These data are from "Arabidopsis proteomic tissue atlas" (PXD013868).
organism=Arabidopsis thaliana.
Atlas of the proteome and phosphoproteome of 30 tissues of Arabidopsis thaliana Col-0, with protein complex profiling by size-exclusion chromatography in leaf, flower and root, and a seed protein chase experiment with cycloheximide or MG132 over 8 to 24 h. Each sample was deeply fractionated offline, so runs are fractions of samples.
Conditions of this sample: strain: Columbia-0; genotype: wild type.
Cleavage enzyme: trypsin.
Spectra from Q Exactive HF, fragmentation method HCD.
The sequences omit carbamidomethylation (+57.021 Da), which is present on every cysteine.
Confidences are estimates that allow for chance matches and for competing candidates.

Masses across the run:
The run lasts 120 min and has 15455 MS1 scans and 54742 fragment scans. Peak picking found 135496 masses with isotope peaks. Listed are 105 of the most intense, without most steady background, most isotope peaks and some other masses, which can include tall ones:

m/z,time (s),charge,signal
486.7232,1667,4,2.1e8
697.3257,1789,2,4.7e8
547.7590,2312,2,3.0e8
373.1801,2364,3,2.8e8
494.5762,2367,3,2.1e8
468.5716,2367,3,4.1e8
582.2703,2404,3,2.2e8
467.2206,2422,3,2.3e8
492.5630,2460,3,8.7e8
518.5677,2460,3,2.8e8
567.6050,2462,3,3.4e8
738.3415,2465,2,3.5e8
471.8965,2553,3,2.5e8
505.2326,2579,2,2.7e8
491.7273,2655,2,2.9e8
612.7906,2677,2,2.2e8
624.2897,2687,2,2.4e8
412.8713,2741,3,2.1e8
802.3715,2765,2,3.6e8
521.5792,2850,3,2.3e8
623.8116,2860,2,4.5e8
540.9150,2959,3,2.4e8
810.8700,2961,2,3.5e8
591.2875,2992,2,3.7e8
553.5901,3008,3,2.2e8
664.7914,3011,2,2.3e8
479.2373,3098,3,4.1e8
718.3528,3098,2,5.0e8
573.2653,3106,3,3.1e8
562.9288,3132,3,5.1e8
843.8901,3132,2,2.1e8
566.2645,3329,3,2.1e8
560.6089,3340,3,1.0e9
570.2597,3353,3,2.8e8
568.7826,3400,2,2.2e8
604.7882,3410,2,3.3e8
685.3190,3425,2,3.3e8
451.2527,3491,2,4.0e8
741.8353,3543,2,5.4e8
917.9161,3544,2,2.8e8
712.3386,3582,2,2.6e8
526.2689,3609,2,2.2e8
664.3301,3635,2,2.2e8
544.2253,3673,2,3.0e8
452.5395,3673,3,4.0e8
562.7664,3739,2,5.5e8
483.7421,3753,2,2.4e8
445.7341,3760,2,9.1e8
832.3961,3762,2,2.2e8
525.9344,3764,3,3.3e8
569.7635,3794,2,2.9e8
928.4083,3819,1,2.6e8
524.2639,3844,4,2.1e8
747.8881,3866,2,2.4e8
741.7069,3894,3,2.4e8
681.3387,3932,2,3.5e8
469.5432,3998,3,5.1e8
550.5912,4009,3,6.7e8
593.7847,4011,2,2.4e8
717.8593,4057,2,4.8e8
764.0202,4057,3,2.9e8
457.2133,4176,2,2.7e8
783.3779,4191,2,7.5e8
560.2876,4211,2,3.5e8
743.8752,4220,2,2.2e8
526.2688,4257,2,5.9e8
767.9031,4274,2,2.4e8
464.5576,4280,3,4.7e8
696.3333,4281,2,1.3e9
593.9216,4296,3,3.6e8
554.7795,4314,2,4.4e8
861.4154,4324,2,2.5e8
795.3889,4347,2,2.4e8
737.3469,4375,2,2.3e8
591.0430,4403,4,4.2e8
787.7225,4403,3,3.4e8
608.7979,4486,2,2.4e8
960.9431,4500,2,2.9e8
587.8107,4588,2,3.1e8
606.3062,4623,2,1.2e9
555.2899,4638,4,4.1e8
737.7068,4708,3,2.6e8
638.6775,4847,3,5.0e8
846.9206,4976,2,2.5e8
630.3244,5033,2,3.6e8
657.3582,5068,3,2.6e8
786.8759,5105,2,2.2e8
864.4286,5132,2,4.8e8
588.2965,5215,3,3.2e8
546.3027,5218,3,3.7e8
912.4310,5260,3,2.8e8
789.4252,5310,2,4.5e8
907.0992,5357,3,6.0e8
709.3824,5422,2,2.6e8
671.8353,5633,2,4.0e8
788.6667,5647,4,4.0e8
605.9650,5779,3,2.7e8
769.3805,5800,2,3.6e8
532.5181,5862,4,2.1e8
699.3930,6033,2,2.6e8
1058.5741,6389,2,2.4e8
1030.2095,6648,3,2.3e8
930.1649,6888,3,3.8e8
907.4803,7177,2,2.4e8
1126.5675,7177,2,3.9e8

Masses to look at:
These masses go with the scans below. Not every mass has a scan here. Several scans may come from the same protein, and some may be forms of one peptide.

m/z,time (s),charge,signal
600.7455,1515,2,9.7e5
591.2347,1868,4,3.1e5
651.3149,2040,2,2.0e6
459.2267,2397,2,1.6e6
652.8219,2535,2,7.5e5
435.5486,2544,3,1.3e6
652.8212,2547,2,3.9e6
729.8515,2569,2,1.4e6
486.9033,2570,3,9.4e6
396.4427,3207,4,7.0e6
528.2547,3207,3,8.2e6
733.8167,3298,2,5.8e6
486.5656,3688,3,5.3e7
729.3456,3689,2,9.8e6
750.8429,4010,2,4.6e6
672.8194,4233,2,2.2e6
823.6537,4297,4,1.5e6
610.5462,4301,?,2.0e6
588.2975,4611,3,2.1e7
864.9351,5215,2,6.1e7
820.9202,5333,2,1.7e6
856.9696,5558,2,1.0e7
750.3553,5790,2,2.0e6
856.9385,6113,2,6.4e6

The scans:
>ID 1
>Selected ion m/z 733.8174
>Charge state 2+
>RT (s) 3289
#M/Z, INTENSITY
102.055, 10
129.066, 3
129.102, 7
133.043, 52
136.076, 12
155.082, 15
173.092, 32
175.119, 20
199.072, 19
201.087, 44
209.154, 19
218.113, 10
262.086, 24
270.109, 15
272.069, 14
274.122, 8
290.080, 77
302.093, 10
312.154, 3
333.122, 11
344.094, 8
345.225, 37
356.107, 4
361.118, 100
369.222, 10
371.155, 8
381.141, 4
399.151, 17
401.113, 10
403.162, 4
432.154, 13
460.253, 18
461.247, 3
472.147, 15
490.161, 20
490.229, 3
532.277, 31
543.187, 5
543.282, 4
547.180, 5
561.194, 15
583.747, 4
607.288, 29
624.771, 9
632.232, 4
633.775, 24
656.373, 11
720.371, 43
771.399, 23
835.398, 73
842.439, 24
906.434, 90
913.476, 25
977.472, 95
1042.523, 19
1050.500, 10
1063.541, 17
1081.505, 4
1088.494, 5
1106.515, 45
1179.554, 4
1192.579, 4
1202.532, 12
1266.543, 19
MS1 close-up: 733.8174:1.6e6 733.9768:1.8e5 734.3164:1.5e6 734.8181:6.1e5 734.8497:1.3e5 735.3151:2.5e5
Possible sequences:
  AECEAADLM[+15.9949]DGLR (firm)
Peak annotations: 175.119 [y(1)], 345.225 [y(3)], 460.253 [y(4)], 607.288 [y(5)], 720.371 [y(6)], 835.398 [y(7)], 906.434 [y(8)], 977.472 [y(9)], 1106.515 [y(10)], 1266.543 [y(11)], 633.775 [y(11)^2], 201.087 [b(2)], 361.118 [b(3)], 490.161 [b(4)], 561.194 [b(5)], 632.232 [b(6)], 656.373 [y(6)-CH4SO], 771.399 [y(7)-CH4SO], 842.439 [y(8)-CH4SO], 913.476 [y(9)-CH4SO], 1042.523 [y(10)-CH4SO], 1088.494 [y(10)-H2O], 624.771 [y(11)-H2O^2], 472.147 [b(4)-H2O], 543.187 [b(5)-H2O], 173.092 [a(2)], 333.122 [a(3)], 262.086 [EC-CO internal], 272.069 [EC-H2O internal], 290.080 [EC internal], 432.154 [CEAA internal], 102.055 [E immonium], 133.043 [C(cam) immonium]

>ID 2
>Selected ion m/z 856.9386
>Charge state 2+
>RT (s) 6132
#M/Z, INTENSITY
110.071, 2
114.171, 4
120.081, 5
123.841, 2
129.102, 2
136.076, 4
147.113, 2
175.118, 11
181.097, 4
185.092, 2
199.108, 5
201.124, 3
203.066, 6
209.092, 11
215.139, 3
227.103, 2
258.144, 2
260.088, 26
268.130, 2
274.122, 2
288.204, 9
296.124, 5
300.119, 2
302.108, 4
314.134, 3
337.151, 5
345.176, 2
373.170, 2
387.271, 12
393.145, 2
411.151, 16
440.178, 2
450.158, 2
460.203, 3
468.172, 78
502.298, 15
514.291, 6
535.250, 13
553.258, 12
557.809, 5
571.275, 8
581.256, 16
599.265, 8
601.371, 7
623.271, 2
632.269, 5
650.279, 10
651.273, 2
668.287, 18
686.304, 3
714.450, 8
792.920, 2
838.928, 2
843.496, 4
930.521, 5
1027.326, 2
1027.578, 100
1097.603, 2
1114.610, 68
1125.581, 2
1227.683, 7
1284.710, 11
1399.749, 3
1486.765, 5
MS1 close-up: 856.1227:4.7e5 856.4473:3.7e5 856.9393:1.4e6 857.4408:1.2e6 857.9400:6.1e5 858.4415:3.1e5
Possible sequences:
  EPSDGLSPSELVDVLR (firm)
Peak annotations: 175.118 [y(1)], 288.204 [y(2)], 387.271 [y(3)], 502.298 [y(4)], 601.371 [y(5)], 714.450 [y(6)], 843.496 [y(7)], 930.521 [y(8)], 1027.578 [y(9)], 514.291 [y(9)^2], 1114.610 [y(10)], 557.809 [y(10)^2], 1227.683 [y(11)], 1284.710 [y(12)], 1399.749 [y(13)], 1486.765 [y(14)], 227.103 [b(2)], 314.134 [b(3)], 599.265 [b(6)], 686.304 [b(7)], 209.092 [b(2)-H2O], 296.124 [b(3)-H2O], 411.151 [b(4)-H2O], 468.172 [b(5)-H2O], 581.256 [b(6)-H2O], 668.287 [b(7)-H2O], 199.108 [a(2)], 571.275 [a(6)], 185.092 [PS internal], 201.124 [LS internal], 203.066 [SD internal], 258.144 [GLS internal], 260.088 [SDG internal], 300.119 [PSD internal], 373.170 [SDGL internal]

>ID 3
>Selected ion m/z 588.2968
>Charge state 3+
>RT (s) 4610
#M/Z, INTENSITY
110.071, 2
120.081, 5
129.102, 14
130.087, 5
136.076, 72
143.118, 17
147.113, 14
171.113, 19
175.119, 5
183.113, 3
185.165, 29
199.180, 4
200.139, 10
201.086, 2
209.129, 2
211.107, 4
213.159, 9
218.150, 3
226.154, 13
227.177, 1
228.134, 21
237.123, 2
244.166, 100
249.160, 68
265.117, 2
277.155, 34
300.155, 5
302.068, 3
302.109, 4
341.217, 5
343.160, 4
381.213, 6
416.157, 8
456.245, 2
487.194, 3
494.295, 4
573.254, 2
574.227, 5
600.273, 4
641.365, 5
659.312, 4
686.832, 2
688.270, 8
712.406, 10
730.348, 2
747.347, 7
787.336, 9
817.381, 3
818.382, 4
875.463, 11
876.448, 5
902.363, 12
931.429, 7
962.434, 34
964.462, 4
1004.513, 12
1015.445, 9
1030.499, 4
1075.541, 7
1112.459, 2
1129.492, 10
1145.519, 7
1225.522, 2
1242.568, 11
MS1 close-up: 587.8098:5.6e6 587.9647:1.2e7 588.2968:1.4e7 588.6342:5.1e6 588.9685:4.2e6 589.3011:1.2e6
Possible sequences:
  YLLNLDVNSAHYDPK selected as M+1 (good)
Peak annotations: 147.113 [y(1)], 244.166 [y(2)], 659.312 [y(5)], 730.348 [y(6)], 817.381 [y(7)], 931.429 [y(8)], 1030.499 [y(9)], 1145.519 [y(10)], 573.254 [y(10)^2], 686.832 [y(12)^2], 277.155 [b(2)], 129.102 [y(1)-H2O], 130.087 [y(1)-NH3], 226.154 [y(2)-H2O], 249.160 [a(2)], 199.180 [LL-CO internal], 200.139 [LN-CO internal], 227.177 [LL internal], 228.134 [LN internal], 341.217 [LLN internal], 343.160 [NLD internal], 416.157 [HYD internal], 456.245 [LNLD internal], 487.194 [AHYD internal], 110.071 [H immonium], 136.076 [Y immonium], 818.382 [y(7) isotope]
Probably mixed in: VAEYAFLYAK/2 at m/z 587.81, with 171.113 [b(2)], 218.150 [y(2)], 300.155 [b(3)], 381.213 [y(3)], 494.295 [y(4)], 641.365 [y(5)], 712.406 [y(6)], 875.463 [y(7)], 1004.513 [y(8)], 1075.541 [y(9)]

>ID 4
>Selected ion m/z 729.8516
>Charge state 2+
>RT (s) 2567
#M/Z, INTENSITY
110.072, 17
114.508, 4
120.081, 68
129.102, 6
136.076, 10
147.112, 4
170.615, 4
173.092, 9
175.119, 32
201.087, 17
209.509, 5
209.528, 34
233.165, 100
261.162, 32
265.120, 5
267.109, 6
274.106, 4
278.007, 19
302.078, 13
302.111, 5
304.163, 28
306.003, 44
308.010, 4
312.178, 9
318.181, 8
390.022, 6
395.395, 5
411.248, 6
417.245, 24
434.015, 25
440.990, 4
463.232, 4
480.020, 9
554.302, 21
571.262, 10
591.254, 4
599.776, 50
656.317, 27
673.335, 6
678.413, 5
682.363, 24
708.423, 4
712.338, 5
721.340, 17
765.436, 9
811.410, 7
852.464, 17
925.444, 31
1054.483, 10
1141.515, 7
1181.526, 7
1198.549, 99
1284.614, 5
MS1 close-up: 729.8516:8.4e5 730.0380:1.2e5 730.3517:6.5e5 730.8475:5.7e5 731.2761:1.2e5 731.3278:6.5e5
Possible sequences:
  FLGSENEQHLER (firm)
Peak annotations: 175.119 [y(1)], 304.163 [y(2)], 417.245 [y(3)], 554.302 [y(4)], 682.363 [y(5)], 811.410 [y(6)], 925.444 [y(7)], 463.232 [y(7)^2], 1054.483 [y(8)], 1141.515 [y(9)], 571.262 [y(9)^2], 1198.549 [y(10)], 599.776 [y(10)^2], 656.317 [y(11)^2], 261.162 [b(2)], 318.181 [b(3)], 1181.526 [y(10)-NH3], 591.254 [y(10)-NH3^2], 233.165 [a(2)], 721.340 [precursor-NH3^2], 110.072 [H immonium], 120.081 [F immonium]

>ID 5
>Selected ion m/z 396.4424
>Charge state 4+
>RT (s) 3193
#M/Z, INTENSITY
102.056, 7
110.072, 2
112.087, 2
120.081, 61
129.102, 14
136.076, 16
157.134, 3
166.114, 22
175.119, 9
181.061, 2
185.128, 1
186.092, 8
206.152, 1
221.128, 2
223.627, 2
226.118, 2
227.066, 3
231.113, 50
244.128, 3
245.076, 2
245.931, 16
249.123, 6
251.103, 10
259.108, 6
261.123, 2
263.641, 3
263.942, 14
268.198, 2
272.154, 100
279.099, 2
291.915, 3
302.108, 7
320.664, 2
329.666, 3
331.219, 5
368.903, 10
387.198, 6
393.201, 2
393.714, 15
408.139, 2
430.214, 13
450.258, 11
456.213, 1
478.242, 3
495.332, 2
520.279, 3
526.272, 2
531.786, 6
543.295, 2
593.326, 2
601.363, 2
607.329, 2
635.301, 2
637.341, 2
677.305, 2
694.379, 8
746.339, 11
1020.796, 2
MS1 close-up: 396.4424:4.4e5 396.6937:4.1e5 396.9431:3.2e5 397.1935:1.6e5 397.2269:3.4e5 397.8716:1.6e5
Possible sequences:
  EFEDYIKDPDRR (firm)
Peak annotations: 175.119 [y(1)], 331.219 [y(2)], 166.114 [y(2)^2], 223.627 [y(3)^2], 543.295 [y(4)], 272.154 [y(4)^2], 329.666 [y(5)^2], 393.714 [y(6)^2], 450.258 [y(7)^2], 531.786 [y(8)^2], 393.201 [y(9)^3], 526.272 [y(4)-NH3], 263.641 [y(4)-NH3^2], 320.664 [y(5)-H2O^2], 259.108 [b(2)-H2O], 102.056 [a(1)], 249.123 [a(2)], 227.066 [ED-H2O internal], 244.128 [KD internal], 245.076 [ED internal], 251.103 [DY-CO internal], 279.099 [DY internal], 408.139 [EDY internal], 520.279 [DYIK internal], 112.087 [R-NH3 immonium], 120.081 [F immonium], 136.076 [Y immonium]

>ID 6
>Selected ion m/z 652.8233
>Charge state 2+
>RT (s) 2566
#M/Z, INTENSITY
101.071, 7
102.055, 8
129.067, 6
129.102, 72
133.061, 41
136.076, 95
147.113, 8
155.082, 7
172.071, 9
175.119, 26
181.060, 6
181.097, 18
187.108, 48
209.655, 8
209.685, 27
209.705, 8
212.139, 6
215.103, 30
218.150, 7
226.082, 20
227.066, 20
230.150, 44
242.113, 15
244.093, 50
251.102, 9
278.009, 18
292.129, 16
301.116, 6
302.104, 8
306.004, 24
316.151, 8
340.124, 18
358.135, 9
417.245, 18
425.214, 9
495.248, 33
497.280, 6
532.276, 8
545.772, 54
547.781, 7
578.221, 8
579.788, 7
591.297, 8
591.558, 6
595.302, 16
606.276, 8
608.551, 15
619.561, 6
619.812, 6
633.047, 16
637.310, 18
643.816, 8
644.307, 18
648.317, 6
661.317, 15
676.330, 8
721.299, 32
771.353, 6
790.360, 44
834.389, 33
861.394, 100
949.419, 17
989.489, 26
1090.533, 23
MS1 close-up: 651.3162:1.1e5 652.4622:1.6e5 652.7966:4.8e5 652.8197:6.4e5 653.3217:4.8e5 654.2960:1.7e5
Possible sequences:
  DVTKAEEDLER (good)
Peak annotations: 175.119 [y(1)], 417.245 [y(3)], 532.276 [y(4)], 661.317 [y(5)], 790.360 [y(6)], 861.394 [y(7)], 989.489 [y(8)], 495.248 [y(8)^2], 1090.533 [y(9)], 545.772 [y(9)^2], 595.302 [y(10)^2], 215.103 [b(2)], 316.151 [b(3)], 187.108 [a(2)], 643.816 [precursor-H2O^2], 644.307 [precursor-NH3^2], 102.055 [E immonium]

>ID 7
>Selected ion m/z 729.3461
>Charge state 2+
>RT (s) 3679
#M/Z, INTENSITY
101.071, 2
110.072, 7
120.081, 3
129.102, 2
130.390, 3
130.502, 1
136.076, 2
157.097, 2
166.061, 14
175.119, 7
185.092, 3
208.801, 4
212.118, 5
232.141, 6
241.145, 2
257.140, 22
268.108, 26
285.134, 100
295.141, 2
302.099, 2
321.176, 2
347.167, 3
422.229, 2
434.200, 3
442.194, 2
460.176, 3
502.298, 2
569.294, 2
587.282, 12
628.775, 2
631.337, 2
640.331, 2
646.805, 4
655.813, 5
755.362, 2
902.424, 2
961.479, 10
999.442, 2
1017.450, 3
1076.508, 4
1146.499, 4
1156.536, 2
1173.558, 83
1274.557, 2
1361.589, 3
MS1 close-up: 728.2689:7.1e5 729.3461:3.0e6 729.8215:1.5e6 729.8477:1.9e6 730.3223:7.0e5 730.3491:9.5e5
Possible sequences:
  FHPDGCLEIVDR (tentative)
  FHPDGCLEVIDR (speculative)
Another sequence also explains some of the peaks.
Peak annotations, assuming the first: 175.119 [y(1)], 502.298 [y(4)], 631.337 [y(5)], 961.479 [y(8)], 1076.508 [y(9)], 1173.558 [y(10)], 587.282 [y(10)^2], 655.813 [y(11)^2], 285.134 [b(2)], 1156.536 [y(10)-NH3], 646.805 [y(11)-H2O^2], 257.140 [a(2)], 110.072 [H immonium], 120.081 [F immonium]

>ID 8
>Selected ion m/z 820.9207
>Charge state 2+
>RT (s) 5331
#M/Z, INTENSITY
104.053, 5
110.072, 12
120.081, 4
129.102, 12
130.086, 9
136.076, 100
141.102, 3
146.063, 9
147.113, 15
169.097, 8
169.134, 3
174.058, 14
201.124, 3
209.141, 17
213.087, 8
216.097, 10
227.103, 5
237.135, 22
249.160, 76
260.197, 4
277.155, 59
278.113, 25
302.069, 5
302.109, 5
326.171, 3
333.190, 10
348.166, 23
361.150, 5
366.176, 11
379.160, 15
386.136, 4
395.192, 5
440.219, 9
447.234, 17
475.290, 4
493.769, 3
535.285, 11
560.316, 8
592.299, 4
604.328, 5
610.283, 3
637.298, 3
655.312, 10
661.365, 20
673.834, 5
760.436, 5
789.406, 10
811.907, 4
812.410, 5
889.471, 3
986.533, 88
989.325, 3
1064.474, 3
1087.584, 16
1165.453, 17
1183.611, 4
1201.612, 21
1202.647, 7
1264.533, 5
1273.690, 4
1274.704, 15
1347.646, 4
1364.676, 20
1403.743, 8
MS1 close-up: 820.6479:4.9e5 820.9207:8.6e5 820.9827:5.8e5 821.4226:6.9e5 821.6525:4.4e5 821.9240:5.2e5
Possible sequences:
  YLYNTPEVTLNWK (firm)
Peak annotations: 147.113 [y(1)], 333.190 [y(2)], 447.234 [y(3)], 560.316 [y(4)], 661.365 [y(5)], 760.436 [y(6)], 889.471 [y(7)], 986.533 [y(8)], 493.769 [y(8)^2], 1087.584 [y(9)], 1201.612 [y(10)], 1364.676 [y(11)], 277.155 [b(2)], 440.219 [b(3)], 655.312 [b(5)], 129.102 [y(1)-H2O], 130.086 [y(1)-NH3], 535.285 [y(9)-H2O^2], 1183.611 [y(10)-H2O], 592.299 [y(10)-H2O^2], 1347.646 [y(11)-NH3], 673.834 [y(11)-H2O^2], 637.298 [b(5)-H2O], 1064.474 [b(9)-NH3], 249.160 [a(2)], 811.907 [precursor-H2O^2], 812.410 [precursor-NH3^2], 201.124 [VT internal], 216.097 [NT internal], 227.103 [PE internal], 278.113 [YN internal], 326.171 [PEV internal], 361.150 [YNT-H2O internal], 379.160 [YNT internal], 136.076 [Y immonium]

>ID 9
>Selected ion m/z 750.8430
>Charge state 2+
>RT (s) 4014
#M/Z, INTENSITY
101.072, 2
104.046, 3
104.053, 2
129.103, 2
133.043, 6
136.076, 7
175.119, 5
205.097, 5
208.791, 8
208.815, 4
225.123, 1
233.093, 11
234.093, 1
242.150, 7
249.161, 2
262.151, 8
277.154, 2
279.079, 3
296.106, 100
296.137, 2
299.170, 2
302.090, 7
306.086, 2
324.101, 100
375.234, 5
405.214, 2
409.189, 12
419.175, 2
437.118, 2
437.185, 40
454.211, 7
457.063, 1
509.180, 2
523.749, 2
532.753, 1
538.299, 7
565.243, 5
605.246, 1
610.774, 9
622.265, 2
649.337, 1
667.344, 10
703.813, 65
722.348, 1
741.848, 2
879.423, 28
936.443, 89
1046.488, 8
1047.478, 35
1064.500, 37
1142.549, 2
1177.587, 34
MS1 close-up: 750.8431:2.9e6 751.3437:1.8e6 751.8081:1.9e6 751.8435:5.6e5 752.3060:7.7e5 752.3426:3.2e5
Possible sequences:
  CYIQGPDEYLSR (firm)
Peak annotations: 175.119 [y(1)], 262.151 [y(2)], 375.234 [y(3)], 538.299 [y(4)], 667.344 [y(5)], 879.423 [y(7)], 936.443 [y(8)], 1064.500 [y(9)], 532.753 [y(9)^2], 1177.587 [y(10)], 324.101 [b(2)], 437.185 [b(3)], 565.243 [b(4)], 622.265 [b(5)], 1046.488 [y(9)-H2O], 1047.478 [y(9)-NH3], 523.749 [y(9)-H2O^2], 419.175 [b(3)-H2O], 133.043 [a(1)], 296.106 [a(2)], 409.189 [a(3)], 242.150 [IQ internal], 249.161 [YI-CO internal], 277.154 [YI internal], 299.170 [IQG internal], 405.214 [YIQ internal], 101.072 [Q immonium], 136.076 [Y immonium]

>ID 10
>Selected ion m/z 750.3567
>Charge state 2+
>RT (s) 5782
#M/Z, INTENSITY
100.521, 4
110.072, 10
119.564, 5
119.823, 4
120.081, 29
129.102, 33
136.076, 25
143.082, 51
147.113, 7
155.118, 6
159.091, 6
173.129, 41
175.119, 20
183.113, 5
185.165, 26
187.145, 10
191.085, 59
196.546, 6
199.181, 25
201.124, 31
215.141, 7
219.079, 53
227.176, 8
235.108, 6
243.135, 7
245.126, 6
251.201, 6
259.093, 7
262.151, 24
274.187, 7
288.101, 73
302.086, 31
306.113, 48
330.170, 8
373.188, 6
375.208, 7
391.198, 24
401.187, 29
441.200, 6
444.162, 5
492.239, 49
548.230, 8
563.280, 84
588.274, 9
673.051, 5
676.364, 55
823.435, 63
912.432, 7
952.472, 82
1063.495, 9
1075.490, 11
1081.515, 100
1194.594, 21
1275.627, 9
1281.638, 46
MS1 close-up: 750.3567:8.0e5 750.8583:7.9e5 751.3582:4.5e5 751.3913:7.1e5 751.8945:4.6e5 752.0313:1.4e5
Possible sequences:
  SMSIEEFLATESR (firm)
Peak annotations: 175.119 [y(1)], 262.151 [y(2)], 391.198 [y(3)], 492.239 [y(4)], 563.280 [y(5)], 676.364 [y(6)], 823.435 [y(7)], 952.472 [y(8)], 1081.515 [y(9)], 1194.594 [y(10)], 1281.638 [y(11)], 219.079 [b(2)], 306.113 [b(3)], 548.230 [b(5)], 245.126 [y(2)-NH3], 373.188 [y(3)-H2O], 330.170 [y(6)-NH3^2], 1063.495 [y(9)-H2O], 288.101 [b(3)-H2O], 401.187 [b(4)-H2O], 191.085 [a(2)], 173.129 [SI-CO internal], 183.113 [SI-H2O internal], 201.124 [SI internal], 215.141 [IE-CO internal], 243.135 [IE internal], 259.093 [EE internal], 120.081 [F immonium]

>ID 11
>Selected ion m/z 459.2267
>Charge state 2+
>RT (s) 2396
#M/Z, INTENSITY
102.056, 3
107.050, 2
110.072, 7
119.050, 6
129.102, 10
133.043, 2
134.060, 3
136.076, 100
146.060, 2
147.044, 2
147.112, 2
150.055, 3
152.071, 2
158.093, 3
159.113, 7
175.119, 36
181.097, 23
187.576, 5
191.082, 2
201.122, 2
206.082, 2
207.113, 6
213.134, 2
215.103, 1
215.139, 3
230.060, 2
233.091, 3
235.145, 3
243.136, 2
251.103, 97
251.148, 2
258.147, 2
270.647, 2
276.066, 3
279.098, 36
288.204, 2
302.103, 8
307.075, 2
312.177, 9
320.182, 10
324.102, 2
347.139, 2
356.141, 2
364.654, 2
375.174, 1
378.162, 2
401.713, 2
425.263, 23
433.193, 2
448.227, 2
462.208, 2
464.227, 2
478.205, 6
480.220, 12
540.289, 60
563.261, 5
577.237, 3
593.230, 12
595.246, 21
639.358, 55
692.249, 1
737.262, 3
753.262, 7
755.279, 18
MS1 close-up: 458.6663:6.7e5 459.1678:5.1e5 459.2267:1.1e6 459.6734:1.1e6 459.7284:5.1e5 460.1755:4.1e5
Possible sequences:
  DYVDLHR (firm)
Peak annotations: 175.119 [y(1)], 312.177 [y(2)], 425.263 [y(3)], 540.289 [y(4)], 270.647 [y(4)^2], 639.358 [y(5)], 320.182 [y(5)^2], 401.713 [y(6)^2], 279.098 [b(2)], 378.162 [b(3)], 158.093 [y(1)-NH3], 251.103 [a(2)], 215.103 [VD internal], 110.072 [H immonium], 136.076 [Y immonium]

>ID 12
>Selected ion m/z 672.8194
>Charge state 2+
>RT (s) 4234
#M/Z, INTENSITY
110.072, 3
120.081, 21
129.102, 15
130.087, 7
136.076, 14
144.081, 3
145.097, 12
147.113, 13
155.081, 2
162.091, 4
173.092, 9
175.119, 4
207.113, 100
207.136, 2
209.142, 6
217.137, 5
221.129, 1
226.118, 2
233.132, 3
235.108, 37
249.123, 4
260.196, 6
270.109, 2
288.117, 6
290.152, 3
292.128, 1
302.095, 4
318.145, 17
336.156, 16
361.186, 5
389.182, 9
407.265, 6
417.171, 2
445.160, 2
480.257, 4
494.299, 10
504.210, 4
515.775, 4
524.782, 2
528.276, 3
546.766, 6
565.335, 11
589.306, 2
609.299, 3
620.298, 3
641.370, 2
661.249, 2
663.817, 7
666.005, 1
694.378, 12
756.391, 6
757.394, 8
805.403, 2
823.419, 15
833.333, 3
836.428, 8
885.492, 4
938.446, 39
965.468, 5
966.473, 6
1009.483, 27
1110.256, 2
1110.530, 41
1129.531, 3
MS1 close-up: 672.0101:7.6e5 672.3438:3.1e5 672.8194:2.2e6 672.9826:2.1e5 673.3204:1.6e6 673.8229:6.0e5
Possible sequences:
  SFTADEEASFIK (firm)
Peak annotations: 147.113 [y(1)], 260.196 [y(2)], 407.265 [y(3)], 494.299 [y(4)], 565.335 [y(5)], 694.378 [y(6)], 823.419 [y(7)], 938.446 [y(8)], 1009.483 [y(9)], 1110.530 [y(10)], 235.108 [b(2)], 336.156 [b(3)], 129.102 [y(1)-H2O], 130.087 [y(1)-NH3], 805.403 [y(7)-H2O], 546.766 [y(10)-H2O^2], 620.298 [y(11)-H2O^2], 318.145 [b(3)-H2O], 389.182 [b(4)-H2O], 504.210 [b(5)-H2O], 833.333 [b(8)-H2O], 207.113 [a(2)], 663.817 [precursor-H2O^2], 145.097 [TA-CO internal], 155.081 [TA-H2O internal], 173.092 [TA internal], 221.129 [FT-CO internal], 249.123 [FT internal], 270.109 [TAD-H2O internal], 288.117 [TAD internal], 445.160 [ADEE internal], 120.081 [F immonium]
Probably mixed in: LREEIDKYEGGLEAFSR/3 at m/z 671.34, with 175.119 [y(1)], 480.257 [y(4)], 528.276 [b(4)], 609.299 [y(5)], 756.391 [b(6)], 836.428 [y(8)], 965.468 [y(9)]

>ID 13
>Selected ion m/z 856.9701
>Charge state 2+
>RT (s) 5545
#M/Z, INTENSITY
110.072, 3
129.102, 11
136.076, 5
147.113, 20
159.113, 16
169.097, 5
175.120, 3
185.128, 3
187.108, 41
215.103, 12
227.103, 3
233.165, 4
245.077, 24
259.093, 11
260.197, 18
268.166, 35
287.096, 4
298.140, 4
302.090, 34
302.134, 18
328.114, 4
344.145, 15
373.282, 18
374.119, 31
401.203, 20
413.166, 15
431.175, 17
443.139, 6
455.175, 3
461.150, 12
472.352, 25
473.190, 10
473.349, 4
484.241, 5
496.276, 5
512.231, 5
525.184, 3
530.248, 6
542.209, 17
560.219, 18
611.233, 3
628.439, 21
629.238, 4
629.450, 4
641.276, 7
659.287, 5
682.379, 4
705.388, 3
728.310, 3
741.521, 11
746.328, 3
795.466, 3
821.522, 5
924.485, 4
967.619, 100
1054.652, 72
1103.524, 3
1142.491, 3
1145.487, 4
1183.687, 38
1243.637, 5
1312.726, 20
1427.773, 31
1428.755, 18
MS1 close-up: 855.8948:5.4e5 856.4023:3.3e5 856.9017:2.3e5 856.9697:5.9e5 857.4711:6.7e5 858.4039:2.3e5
Possible sequences:
  VSVDEESPELGVVLLK (firm)
Peak annotations: 147.113 [y(1)], 260.197 [y(2)], 373.282 [y(3)], 472.352 [y(4)], 628.439 [y(6)], 741.521 [y(7)], 967.619 [y(9)], 1054.652 [y(10)], 1183.687 [y(11)], 1312.726 [y(12)], 1427.773 [y(13)], 187.108 [b(2)], 401.203 [b(4)], 530.248 [b(5)], 659.287 [b(6)], 746.328 [b(7)], 129.102 [y(1)-H2O], 705.388 [y(13)-H2O^2], 169.097 [b(2)-H2O], 268.166 [b(3)-H2O], 512.231 [b(5)-H2O], 641.276 [b(6)-H2O], 728.310 [b(7)-H2O], 159.113 [a(2)], 215.103 [VD internal], 227.103 [PE internal], 245.077 [DE internal], 259.093 [EE internal], 302.134 [SVD internal], 344.145 [VDE internal], 374.119 [DEE internal], 431.175 [SVDE internal], 461.150 [DEES internal], 473.190 [VDEE internal], 496.276 [PELGV internal]

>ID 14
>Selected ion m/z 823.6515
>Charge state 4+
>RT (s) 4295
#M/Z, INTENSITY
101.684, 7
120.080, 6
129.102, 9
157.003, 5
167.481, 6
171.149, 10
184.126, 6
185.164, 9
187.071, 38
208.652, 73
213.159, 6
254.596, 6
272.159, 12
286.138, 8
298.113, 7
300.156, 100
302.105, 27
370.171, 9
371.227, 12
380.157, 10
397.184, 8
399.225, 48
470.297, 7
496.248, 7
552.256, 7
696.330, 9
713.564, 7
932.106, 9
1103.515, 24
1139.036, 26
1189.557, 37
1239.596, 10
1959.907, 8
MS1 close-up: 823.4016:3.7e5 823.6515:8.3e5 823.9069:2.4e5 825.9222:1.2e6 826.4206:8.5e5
Possible sequences:
  GEIVVGGNSVTAGYFNNQEKTDEVYKVDEK selected as M+2 (tentative)
  GEIVVGGN[+0.9840]SVTAGYFNNQEKTDEVYKVDEK selected as M+1 (speculative)
Either deamidation, or the instrument picked a heavier isotope.
Peak annotations, assuming the first: 1103.515 [y(18)^2], 1139.036 [y(19)^2], 1189.557 [y(20)^2], 187.071 [b(2)], 300.156 [b(3)], 399.225 [b(4)], 129.102 [y(1)-H2O], 272.159 [a(3)], 371.227 [a(4)], 185.164 [IV-CO internal], 213.159 [IV internal], 120.080 [F immonium]

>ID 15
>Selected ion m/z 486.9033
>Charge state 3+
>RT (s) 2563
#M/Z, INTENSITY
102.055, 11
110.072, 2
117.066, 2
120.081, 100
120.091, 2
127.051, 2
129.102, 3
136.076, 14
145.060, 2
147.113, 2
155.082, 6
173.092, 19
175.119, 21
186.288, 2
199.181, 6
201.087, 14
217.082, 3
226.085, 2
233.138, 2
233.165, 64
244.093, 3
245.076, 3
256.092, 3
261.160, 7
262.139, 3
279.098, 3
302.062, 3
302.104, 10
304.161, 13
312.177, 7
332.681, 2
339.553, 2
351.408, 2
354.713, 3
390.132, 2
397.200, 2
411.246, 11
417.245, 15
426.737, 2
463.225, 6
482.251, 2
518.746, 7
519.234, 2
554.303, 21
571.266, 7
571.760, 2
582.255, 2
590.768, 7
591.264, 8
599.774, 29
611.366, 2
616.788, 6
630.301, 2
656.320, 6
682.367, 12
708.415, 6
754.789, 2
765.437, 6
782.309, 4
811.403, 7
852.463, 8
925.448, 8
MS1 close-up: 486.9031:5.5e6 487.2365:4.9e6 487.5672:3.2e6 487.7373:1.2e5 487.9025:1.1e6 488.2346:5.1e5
Same neutral mass as scan 4, in a different charge state and at about the same time. Shared peaks include that scan's y(4), y(5), y(6), y(7), y(7)^2, y(9)^2, y(10)^2 and y(11)^2.
Possible sequences:
  FLGSENEQHLER (firm)
Peak annotations: 175.119 [y(1)], 304.161 [y(2)], 417.245 [y(3)], 554.303 [y(4)], 682.367 [y(5)], 811.403 [y(6)], 925.448 [y(7)], 463.225 [y(7)^2], 571.266 [y(9)^2], 599.774 [y(10)^2], 656.320 [y(11)^2], 261.160 [b(2)], 332.681 [y(5)-H2O^2], 397.200 [y(6)-H2O^2], 518.746 [y(8)-H2O^2], 519.234 [y(8)-NH3^2], 590.768 [y(10)-H2O^2], 591.264 [y(10)-NH3^2], 233.165 [a(2)], 117.066 [GS-CO internal], 127.051 [GS-H2O internal], 145.060 [GS internal], 217.082 [SE internal], 244.093 [EN internal], 102.055 [E immonium], 110.072 [H immonium], 120.081 [F immonium]
Probably mixed in: AEYDESGPSIVHR/3 at m/z 487.23, with 201.087 [b(2)], 312.177 [y(2)], 411.246 [y(3)], 611.366 [y(5)], 708.415 [y(6)], 765.437 [y(7)], 852.463 [y(8)]

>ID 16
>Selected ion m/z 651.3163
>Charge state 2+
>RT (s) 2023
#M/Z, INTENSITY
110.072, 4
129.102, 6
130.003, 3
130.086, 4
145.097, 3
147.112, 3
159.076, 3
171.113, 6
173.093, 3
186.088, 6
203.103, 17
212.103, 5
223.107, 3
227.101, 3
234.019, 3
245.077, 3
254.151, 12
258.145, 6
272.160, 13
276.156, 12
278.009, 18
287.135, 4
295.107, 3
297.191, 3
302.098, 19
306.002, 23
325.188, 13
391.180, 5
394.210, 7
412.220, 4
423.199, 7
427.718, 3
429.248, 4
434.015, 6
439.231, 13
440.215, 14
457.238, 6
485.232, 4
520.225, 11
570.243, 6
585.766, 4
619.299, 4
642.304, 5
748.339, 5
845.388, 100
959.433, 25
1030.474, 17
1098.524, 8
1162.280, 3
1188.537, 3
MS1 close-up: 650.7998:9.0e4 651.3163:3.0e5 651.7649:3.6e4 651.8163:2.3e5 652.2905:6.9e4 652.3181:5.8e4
Possible sequences:
  LGTANPEVEDEK (firm)
Peak annotations: 147.112 [y(1)], 276.156 [y(2)], 391.180 [y(3)], 520.225 [y(4)], 619.299 [y(5)], 748.339 [y(6)], 845.388 [y(7)], 423.199 [y(7)^2], 959.433 [y(8)], 1030.474 [y(9)], 1188.537 [y(11)], 171.113 [b(2)], 272.160 [b(3)], 457.238 [b(5)], 129.102 [y(1)-H2O], 130.086 [y(1)-NH3], 258.145 [y(2)-H2O], 585.766 [y(11)-H2O^2], 254.151 [b(3)-H2O], 325.188 [b(4)-H2O], 439.231 [b(5)-H2O], 440.215 [b(5)-NH3], 429.248 [a(5)], 642.304 [precursor-H2O^2], 145.097 [TA-CO internal], 159.076 [GT internal], 173.093 [TA internal], 186.088 [AN internal], 212.103 [NP internal], 227.101 [PE internal], 245.077 [ED internal], 287.135 [TAN internal], 570.243 [PEVED internal]

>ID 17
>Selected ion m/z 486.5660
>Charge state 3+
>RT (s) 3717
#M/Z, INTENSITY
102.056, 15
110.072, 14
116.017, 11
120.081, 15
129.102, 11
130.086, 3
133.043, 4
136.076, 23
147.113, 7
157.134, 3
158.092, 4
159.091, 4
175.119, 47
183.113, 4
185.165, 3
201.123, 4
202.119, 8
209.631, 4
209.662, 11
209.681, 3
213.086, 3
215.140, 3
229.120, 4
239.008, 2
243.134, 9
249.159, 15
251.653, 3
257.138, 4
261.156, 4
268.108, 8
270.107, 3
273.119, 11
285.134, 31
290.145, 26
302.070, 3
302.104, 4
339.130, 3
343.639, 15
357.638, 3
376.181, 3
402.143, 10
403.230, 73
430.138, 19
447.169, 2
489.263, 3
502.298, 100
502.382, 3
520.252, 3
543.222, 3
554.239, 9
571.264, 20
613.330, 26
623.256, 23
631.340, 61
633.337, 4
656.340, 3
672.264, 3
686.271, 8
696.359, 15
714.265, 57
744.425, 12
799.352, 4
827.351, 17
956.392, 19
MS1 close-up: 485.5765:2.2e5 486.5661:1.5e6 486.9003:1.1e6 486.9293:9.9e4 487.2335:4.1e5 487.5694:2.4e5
Possible sequences:
  FHPDGCLEVIDR (firm)
Peak annotations: 175.119 [y(1)], 290.145 [y(2)], 403.230 [y(3)], 202.119 [y(3)^2], 502.298 [y(4)], 251.653 [y(4)^2], 631.340 [y(5)], 744.425 [y(6)], 285.134 [b(2)], 554.239 [b(5)], 714.265 [b(6)], 357.638 [b(6)^2], 827.351 [b(7)], 956.392 [b(8)], 158.092 [y(1)-NH3], 273.119 [y(2)-NH3], 613.330 [y(5)-H2O], 257.138 [a(2)], 686.271 [a(6)], 799.352 [a(7)], 201.123 [EV-CO internal], 213.086 [PD internal], 215.140 [LE-CO internal], 229.120 [EV internal], 243.134 [LE internal], 270.107 [PDG internal], 430.138 [PDGC internal], 543.222 [PDGCL internal], 672.264 [PDGCLE internal], 102.056 [E immonium], 110.072 [H immonium], 120.081 [F immonium], 133.043 [C(cam) immonium]

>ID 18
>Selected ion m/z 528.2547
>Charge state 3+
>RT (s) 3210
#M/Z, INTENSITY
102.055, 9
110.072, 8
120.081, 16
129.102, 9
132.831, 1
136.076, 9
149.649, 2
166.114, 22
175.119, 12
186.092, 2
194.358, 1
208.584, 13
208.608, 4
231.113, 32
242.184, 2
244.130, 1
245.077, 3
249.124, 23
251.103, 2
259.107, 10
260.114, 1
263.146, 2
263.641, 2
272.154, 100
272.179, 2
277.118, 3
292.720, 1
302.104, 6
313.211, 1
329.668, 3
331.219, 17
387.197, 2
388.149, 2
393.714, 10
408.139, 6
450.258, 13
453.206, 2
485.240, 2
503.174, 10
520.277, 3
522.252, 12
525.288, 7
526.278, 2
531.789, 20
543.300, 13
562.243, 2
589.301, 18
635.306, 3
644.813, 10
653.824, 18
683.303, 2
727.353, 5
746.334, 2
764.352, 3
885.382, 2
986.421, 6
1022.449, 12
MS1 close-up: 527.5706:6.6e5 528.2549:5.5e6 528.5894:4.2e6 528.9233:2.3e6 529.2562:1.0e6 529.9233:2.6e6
The same neutral mass as scan 5, at another charge and at about the same time. Shared peaks include that scan's y(2), y(2)^2, y(4), y(4)^2, y(5)^2, y(6)^2, y(7)^2 and y(8)^2.
Possible sequences:
  EFEDYIKDPDRR (firm)
Peak annotations: 175.119 [y(1)], 331.219 [y(2)], 166.114 [y(2)^2], 543.300 [y(4)], 272.154 [y(4)^2], 329.668 [y(5)^2], 393.714 [y(6)^2], 450.258 [y(7)^2], 531.789 [y(8)^2], 589.301 [y(9)^2], 653.824 [y(10)^2], 727.353 [y(11)^2], 485.240 [y(11)^3], 277.118 [b(2)], 313.211 [y(2)-H2O], 525.288 [y(4)-H2O], 526.278 [y(4)-NH3], 263.146 [y(4)-H2O^2], 263.641 [y(4)-NH3^2], 644.813 [y(10)-H2O^2], 259.107 [b(2)-H2O], 388.149 [b(3)-H2O], 503.174 [b(4)-H2O], 1022.449 [b(8)-H2O], 102.055 [a(1)], 249.124 [a(2)], 522.252 [precursor-H2O^3], 242.184 [IK internal], 244.130 [KD internal], 245.077 [ED internal], 408.139 [EDY internal], 520.277 [DYIK internal], 120.081 [F immonium], 136.076 [Y immonium]

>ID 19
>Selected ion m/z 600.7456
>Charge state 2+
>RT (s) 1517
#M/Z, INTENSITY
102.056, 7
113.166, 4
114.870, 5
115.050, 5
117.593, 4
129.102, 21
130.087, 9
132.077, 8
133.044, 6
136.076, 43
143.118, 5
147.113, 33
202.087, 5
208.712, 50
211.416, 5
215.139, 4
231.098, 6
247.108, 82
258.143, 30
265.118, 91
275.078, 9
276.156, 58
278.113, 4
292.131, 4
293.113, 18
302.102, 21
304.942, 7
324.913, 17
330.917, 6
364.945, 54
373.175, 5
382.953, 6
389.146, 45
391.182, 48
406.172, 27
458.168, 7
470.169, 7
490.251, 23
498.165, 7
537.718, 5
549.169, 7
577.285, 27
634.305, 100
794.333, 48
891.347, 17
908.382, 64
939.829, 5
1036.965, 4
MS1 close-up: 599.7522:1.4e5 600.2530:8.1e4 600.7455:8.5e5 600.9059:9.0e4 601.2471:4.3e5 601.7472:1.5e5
Possible sequences:
  EYNCGSVDEK (firm)
Peak annotations: 147.113 [y(1)], 276.156 [y(2)], 391.182 [y(3)], 490.251 [y(4)], 577.285 [y(5)], 634.305 [y(6)], 794.333 [y(7)], 908.382 [y(8)], 293.113 [b(2)], 129.102 [y(1)-H2O], 130.087 [y(1)-NH3], 258.143 [y(2)-H2O], 373.175 [y(3)-H2O], 891.347 [y(8)-NH3], 389.146 [b(3)-H2O], 102.056 [a(1)], 265.118 [a(2)], 278.113 [YN internal], 133.044 [C(cam) immonium], 136.076 [Y immonium]

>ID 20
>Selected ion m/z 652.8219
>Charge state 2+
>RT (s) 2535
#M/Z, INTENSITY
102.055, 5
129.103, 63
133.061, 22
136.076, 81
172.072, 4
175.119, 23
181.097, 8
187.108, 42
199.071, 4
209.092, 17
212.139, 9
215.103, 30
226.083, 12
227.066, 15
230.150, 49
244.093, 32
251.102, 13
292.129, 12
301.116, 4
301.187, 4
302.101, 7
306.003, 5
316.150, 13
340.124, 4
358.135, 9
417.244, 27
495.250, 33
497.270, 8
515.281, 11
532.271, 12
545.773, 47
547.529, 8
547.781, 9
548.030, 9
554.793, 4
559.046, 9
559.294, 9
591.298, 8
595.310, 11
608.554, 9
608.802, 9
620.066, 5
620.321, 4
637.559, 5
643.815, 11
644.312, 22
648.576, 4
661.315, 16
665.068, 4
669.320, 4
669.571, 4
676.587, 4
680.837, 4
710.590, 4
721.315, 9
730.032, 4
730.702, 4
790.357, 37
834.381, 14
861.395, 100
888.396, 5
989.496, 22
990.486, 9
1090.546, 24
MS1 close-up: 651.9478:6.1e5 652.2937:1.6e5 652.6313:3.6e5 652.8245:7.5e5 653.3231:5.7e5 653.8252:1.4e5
Same precursor as scan 6. Shared peaks include scan 6's y(5), y(6), y(7), y(8), y(8)^2, y(9), y(9)^2 and y(10)^2.
Possible sequences:
  DVTKAEEDLER (firm)
Peak annotations: 175.119 [y(1)], 417.244 [y(3)], 532.271 [y(4)], 661.315 [y(5)], 790.357 [y(6)], 861.395 [y(7)], 989.496 [y(8)], 495.250 [y(8)^2], 1090.546 [y(9)], 545.773 [y(9)^2], 595.310 [y(10)^2], 215.103 [b(2)], 316.150 [b(3)], 515.281 [b(5)], 888.396 [b(8)], 497.270 [b(5)-H2O], 187.108 [a(2)], 643.815 [precursor-H2O^2], 644.312 [precursor-NH3^2], 212.139 [TK-H2O internal], 230.150 [TK internal], 301.187 [TKA internal], 102.055 [E immonium]

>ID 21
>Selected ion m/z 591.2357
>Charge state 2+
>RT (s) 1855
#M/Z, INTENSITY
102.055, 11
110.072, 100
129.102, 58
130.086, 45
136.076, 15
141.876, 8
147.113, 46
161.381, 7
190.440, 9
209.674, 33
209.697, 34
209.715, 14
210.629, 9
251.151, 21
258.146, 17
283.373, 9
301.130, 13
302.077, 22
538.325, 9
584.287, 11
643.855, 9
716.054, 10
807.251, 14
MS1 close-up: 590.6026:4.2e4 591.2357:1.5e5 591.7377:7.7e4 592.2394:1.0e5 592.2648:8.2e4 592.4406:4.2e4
Possible sequences: no reliable match

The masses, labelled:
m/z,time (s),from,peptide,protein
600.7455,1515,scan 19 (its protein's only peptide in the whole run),EYNCGSVDEK,At5g03610 (rests on one peptide)
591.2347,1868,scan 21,unlabelled,-
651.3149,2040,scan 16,LGTANPEVEDEK,KLCR2
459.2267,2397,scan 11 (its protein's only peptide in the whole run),DYVDLHR,SYP81 (rests on one peptide)
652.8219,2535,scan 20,DVTKAEEDLER,RAD50
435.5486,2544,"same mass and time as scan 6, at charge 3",DVTKAEEDLER,RAD50
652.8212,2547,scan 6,DVTKAEEDLER,RAD50
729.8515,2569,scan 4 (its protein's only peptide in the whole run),FLGSENEQHLER,At1g16930 (rests on one peptide)
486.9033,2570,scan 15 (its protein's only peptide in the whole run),FLGSENEQHLER,At1g16930 (rests on one peptide)
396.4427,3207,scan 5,EFEDYIKDPDRR,AP3BA
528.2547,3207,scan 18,EFEDYIKDPDRR,AP3BA
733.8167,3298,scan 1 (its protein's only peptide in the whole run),AECEAADLM[+15.9949]DGLR,RHIP1 (rests on one peptide)
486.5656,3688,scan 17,FHPDGCLEVIDR,LACS8
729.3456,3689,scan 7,FHPDGCLEIVDR (uncertain),-
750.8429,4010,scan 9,CYIQGPDEYLSR,AP3BA
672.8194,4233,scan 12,SFTADEEASFIK,RAD50
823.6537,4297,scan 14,GEIVVGGNSVTAGYFNNQEKTDEVYKVDEK selected as M+2 (only a guess),"LACS8, if the peptide is right"
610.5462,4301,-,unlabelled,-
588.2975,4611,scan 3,YLLNLDVNSAHYDPK selected as M+1,SMP2 (or a close relative)
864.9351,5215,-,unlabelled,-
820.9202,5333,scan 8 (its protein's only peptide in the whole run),YLYNTPEVTLNWK,LECRK41 (rests on one peptide)
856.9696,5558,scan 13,VSVDEESPELGVVLLK,KLCR2
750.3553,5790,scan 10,SMSIEEFLATESR,AP3BA
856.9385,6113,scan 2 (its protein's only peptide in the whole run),EPSDGLSPSELVDVLR,PUR3 (rests on one peptide)

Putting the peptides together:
- Scans 5, 9, 10 and 18: 3 peptides of AP3-complex subunit beta-A (AP3BA, Q9M2T1). These scans cover residues 172-183, 319-330 and 848-860 of its 987 residues.
- Scans 6, 12 and 20: 2 peptides of DNA repair protein RAD50 (RAD50, Q9SL02). These scans cover residues 701-712 and 897-907 of its 1316 residues.
- Scans 13 and 16: 2 peptides of Protein KINESIN LIGHT CHAIN-RELATED 2 (KLCR2, Q9LII8). These scans cover residues 144-159 and 613-624 of its 663 residues.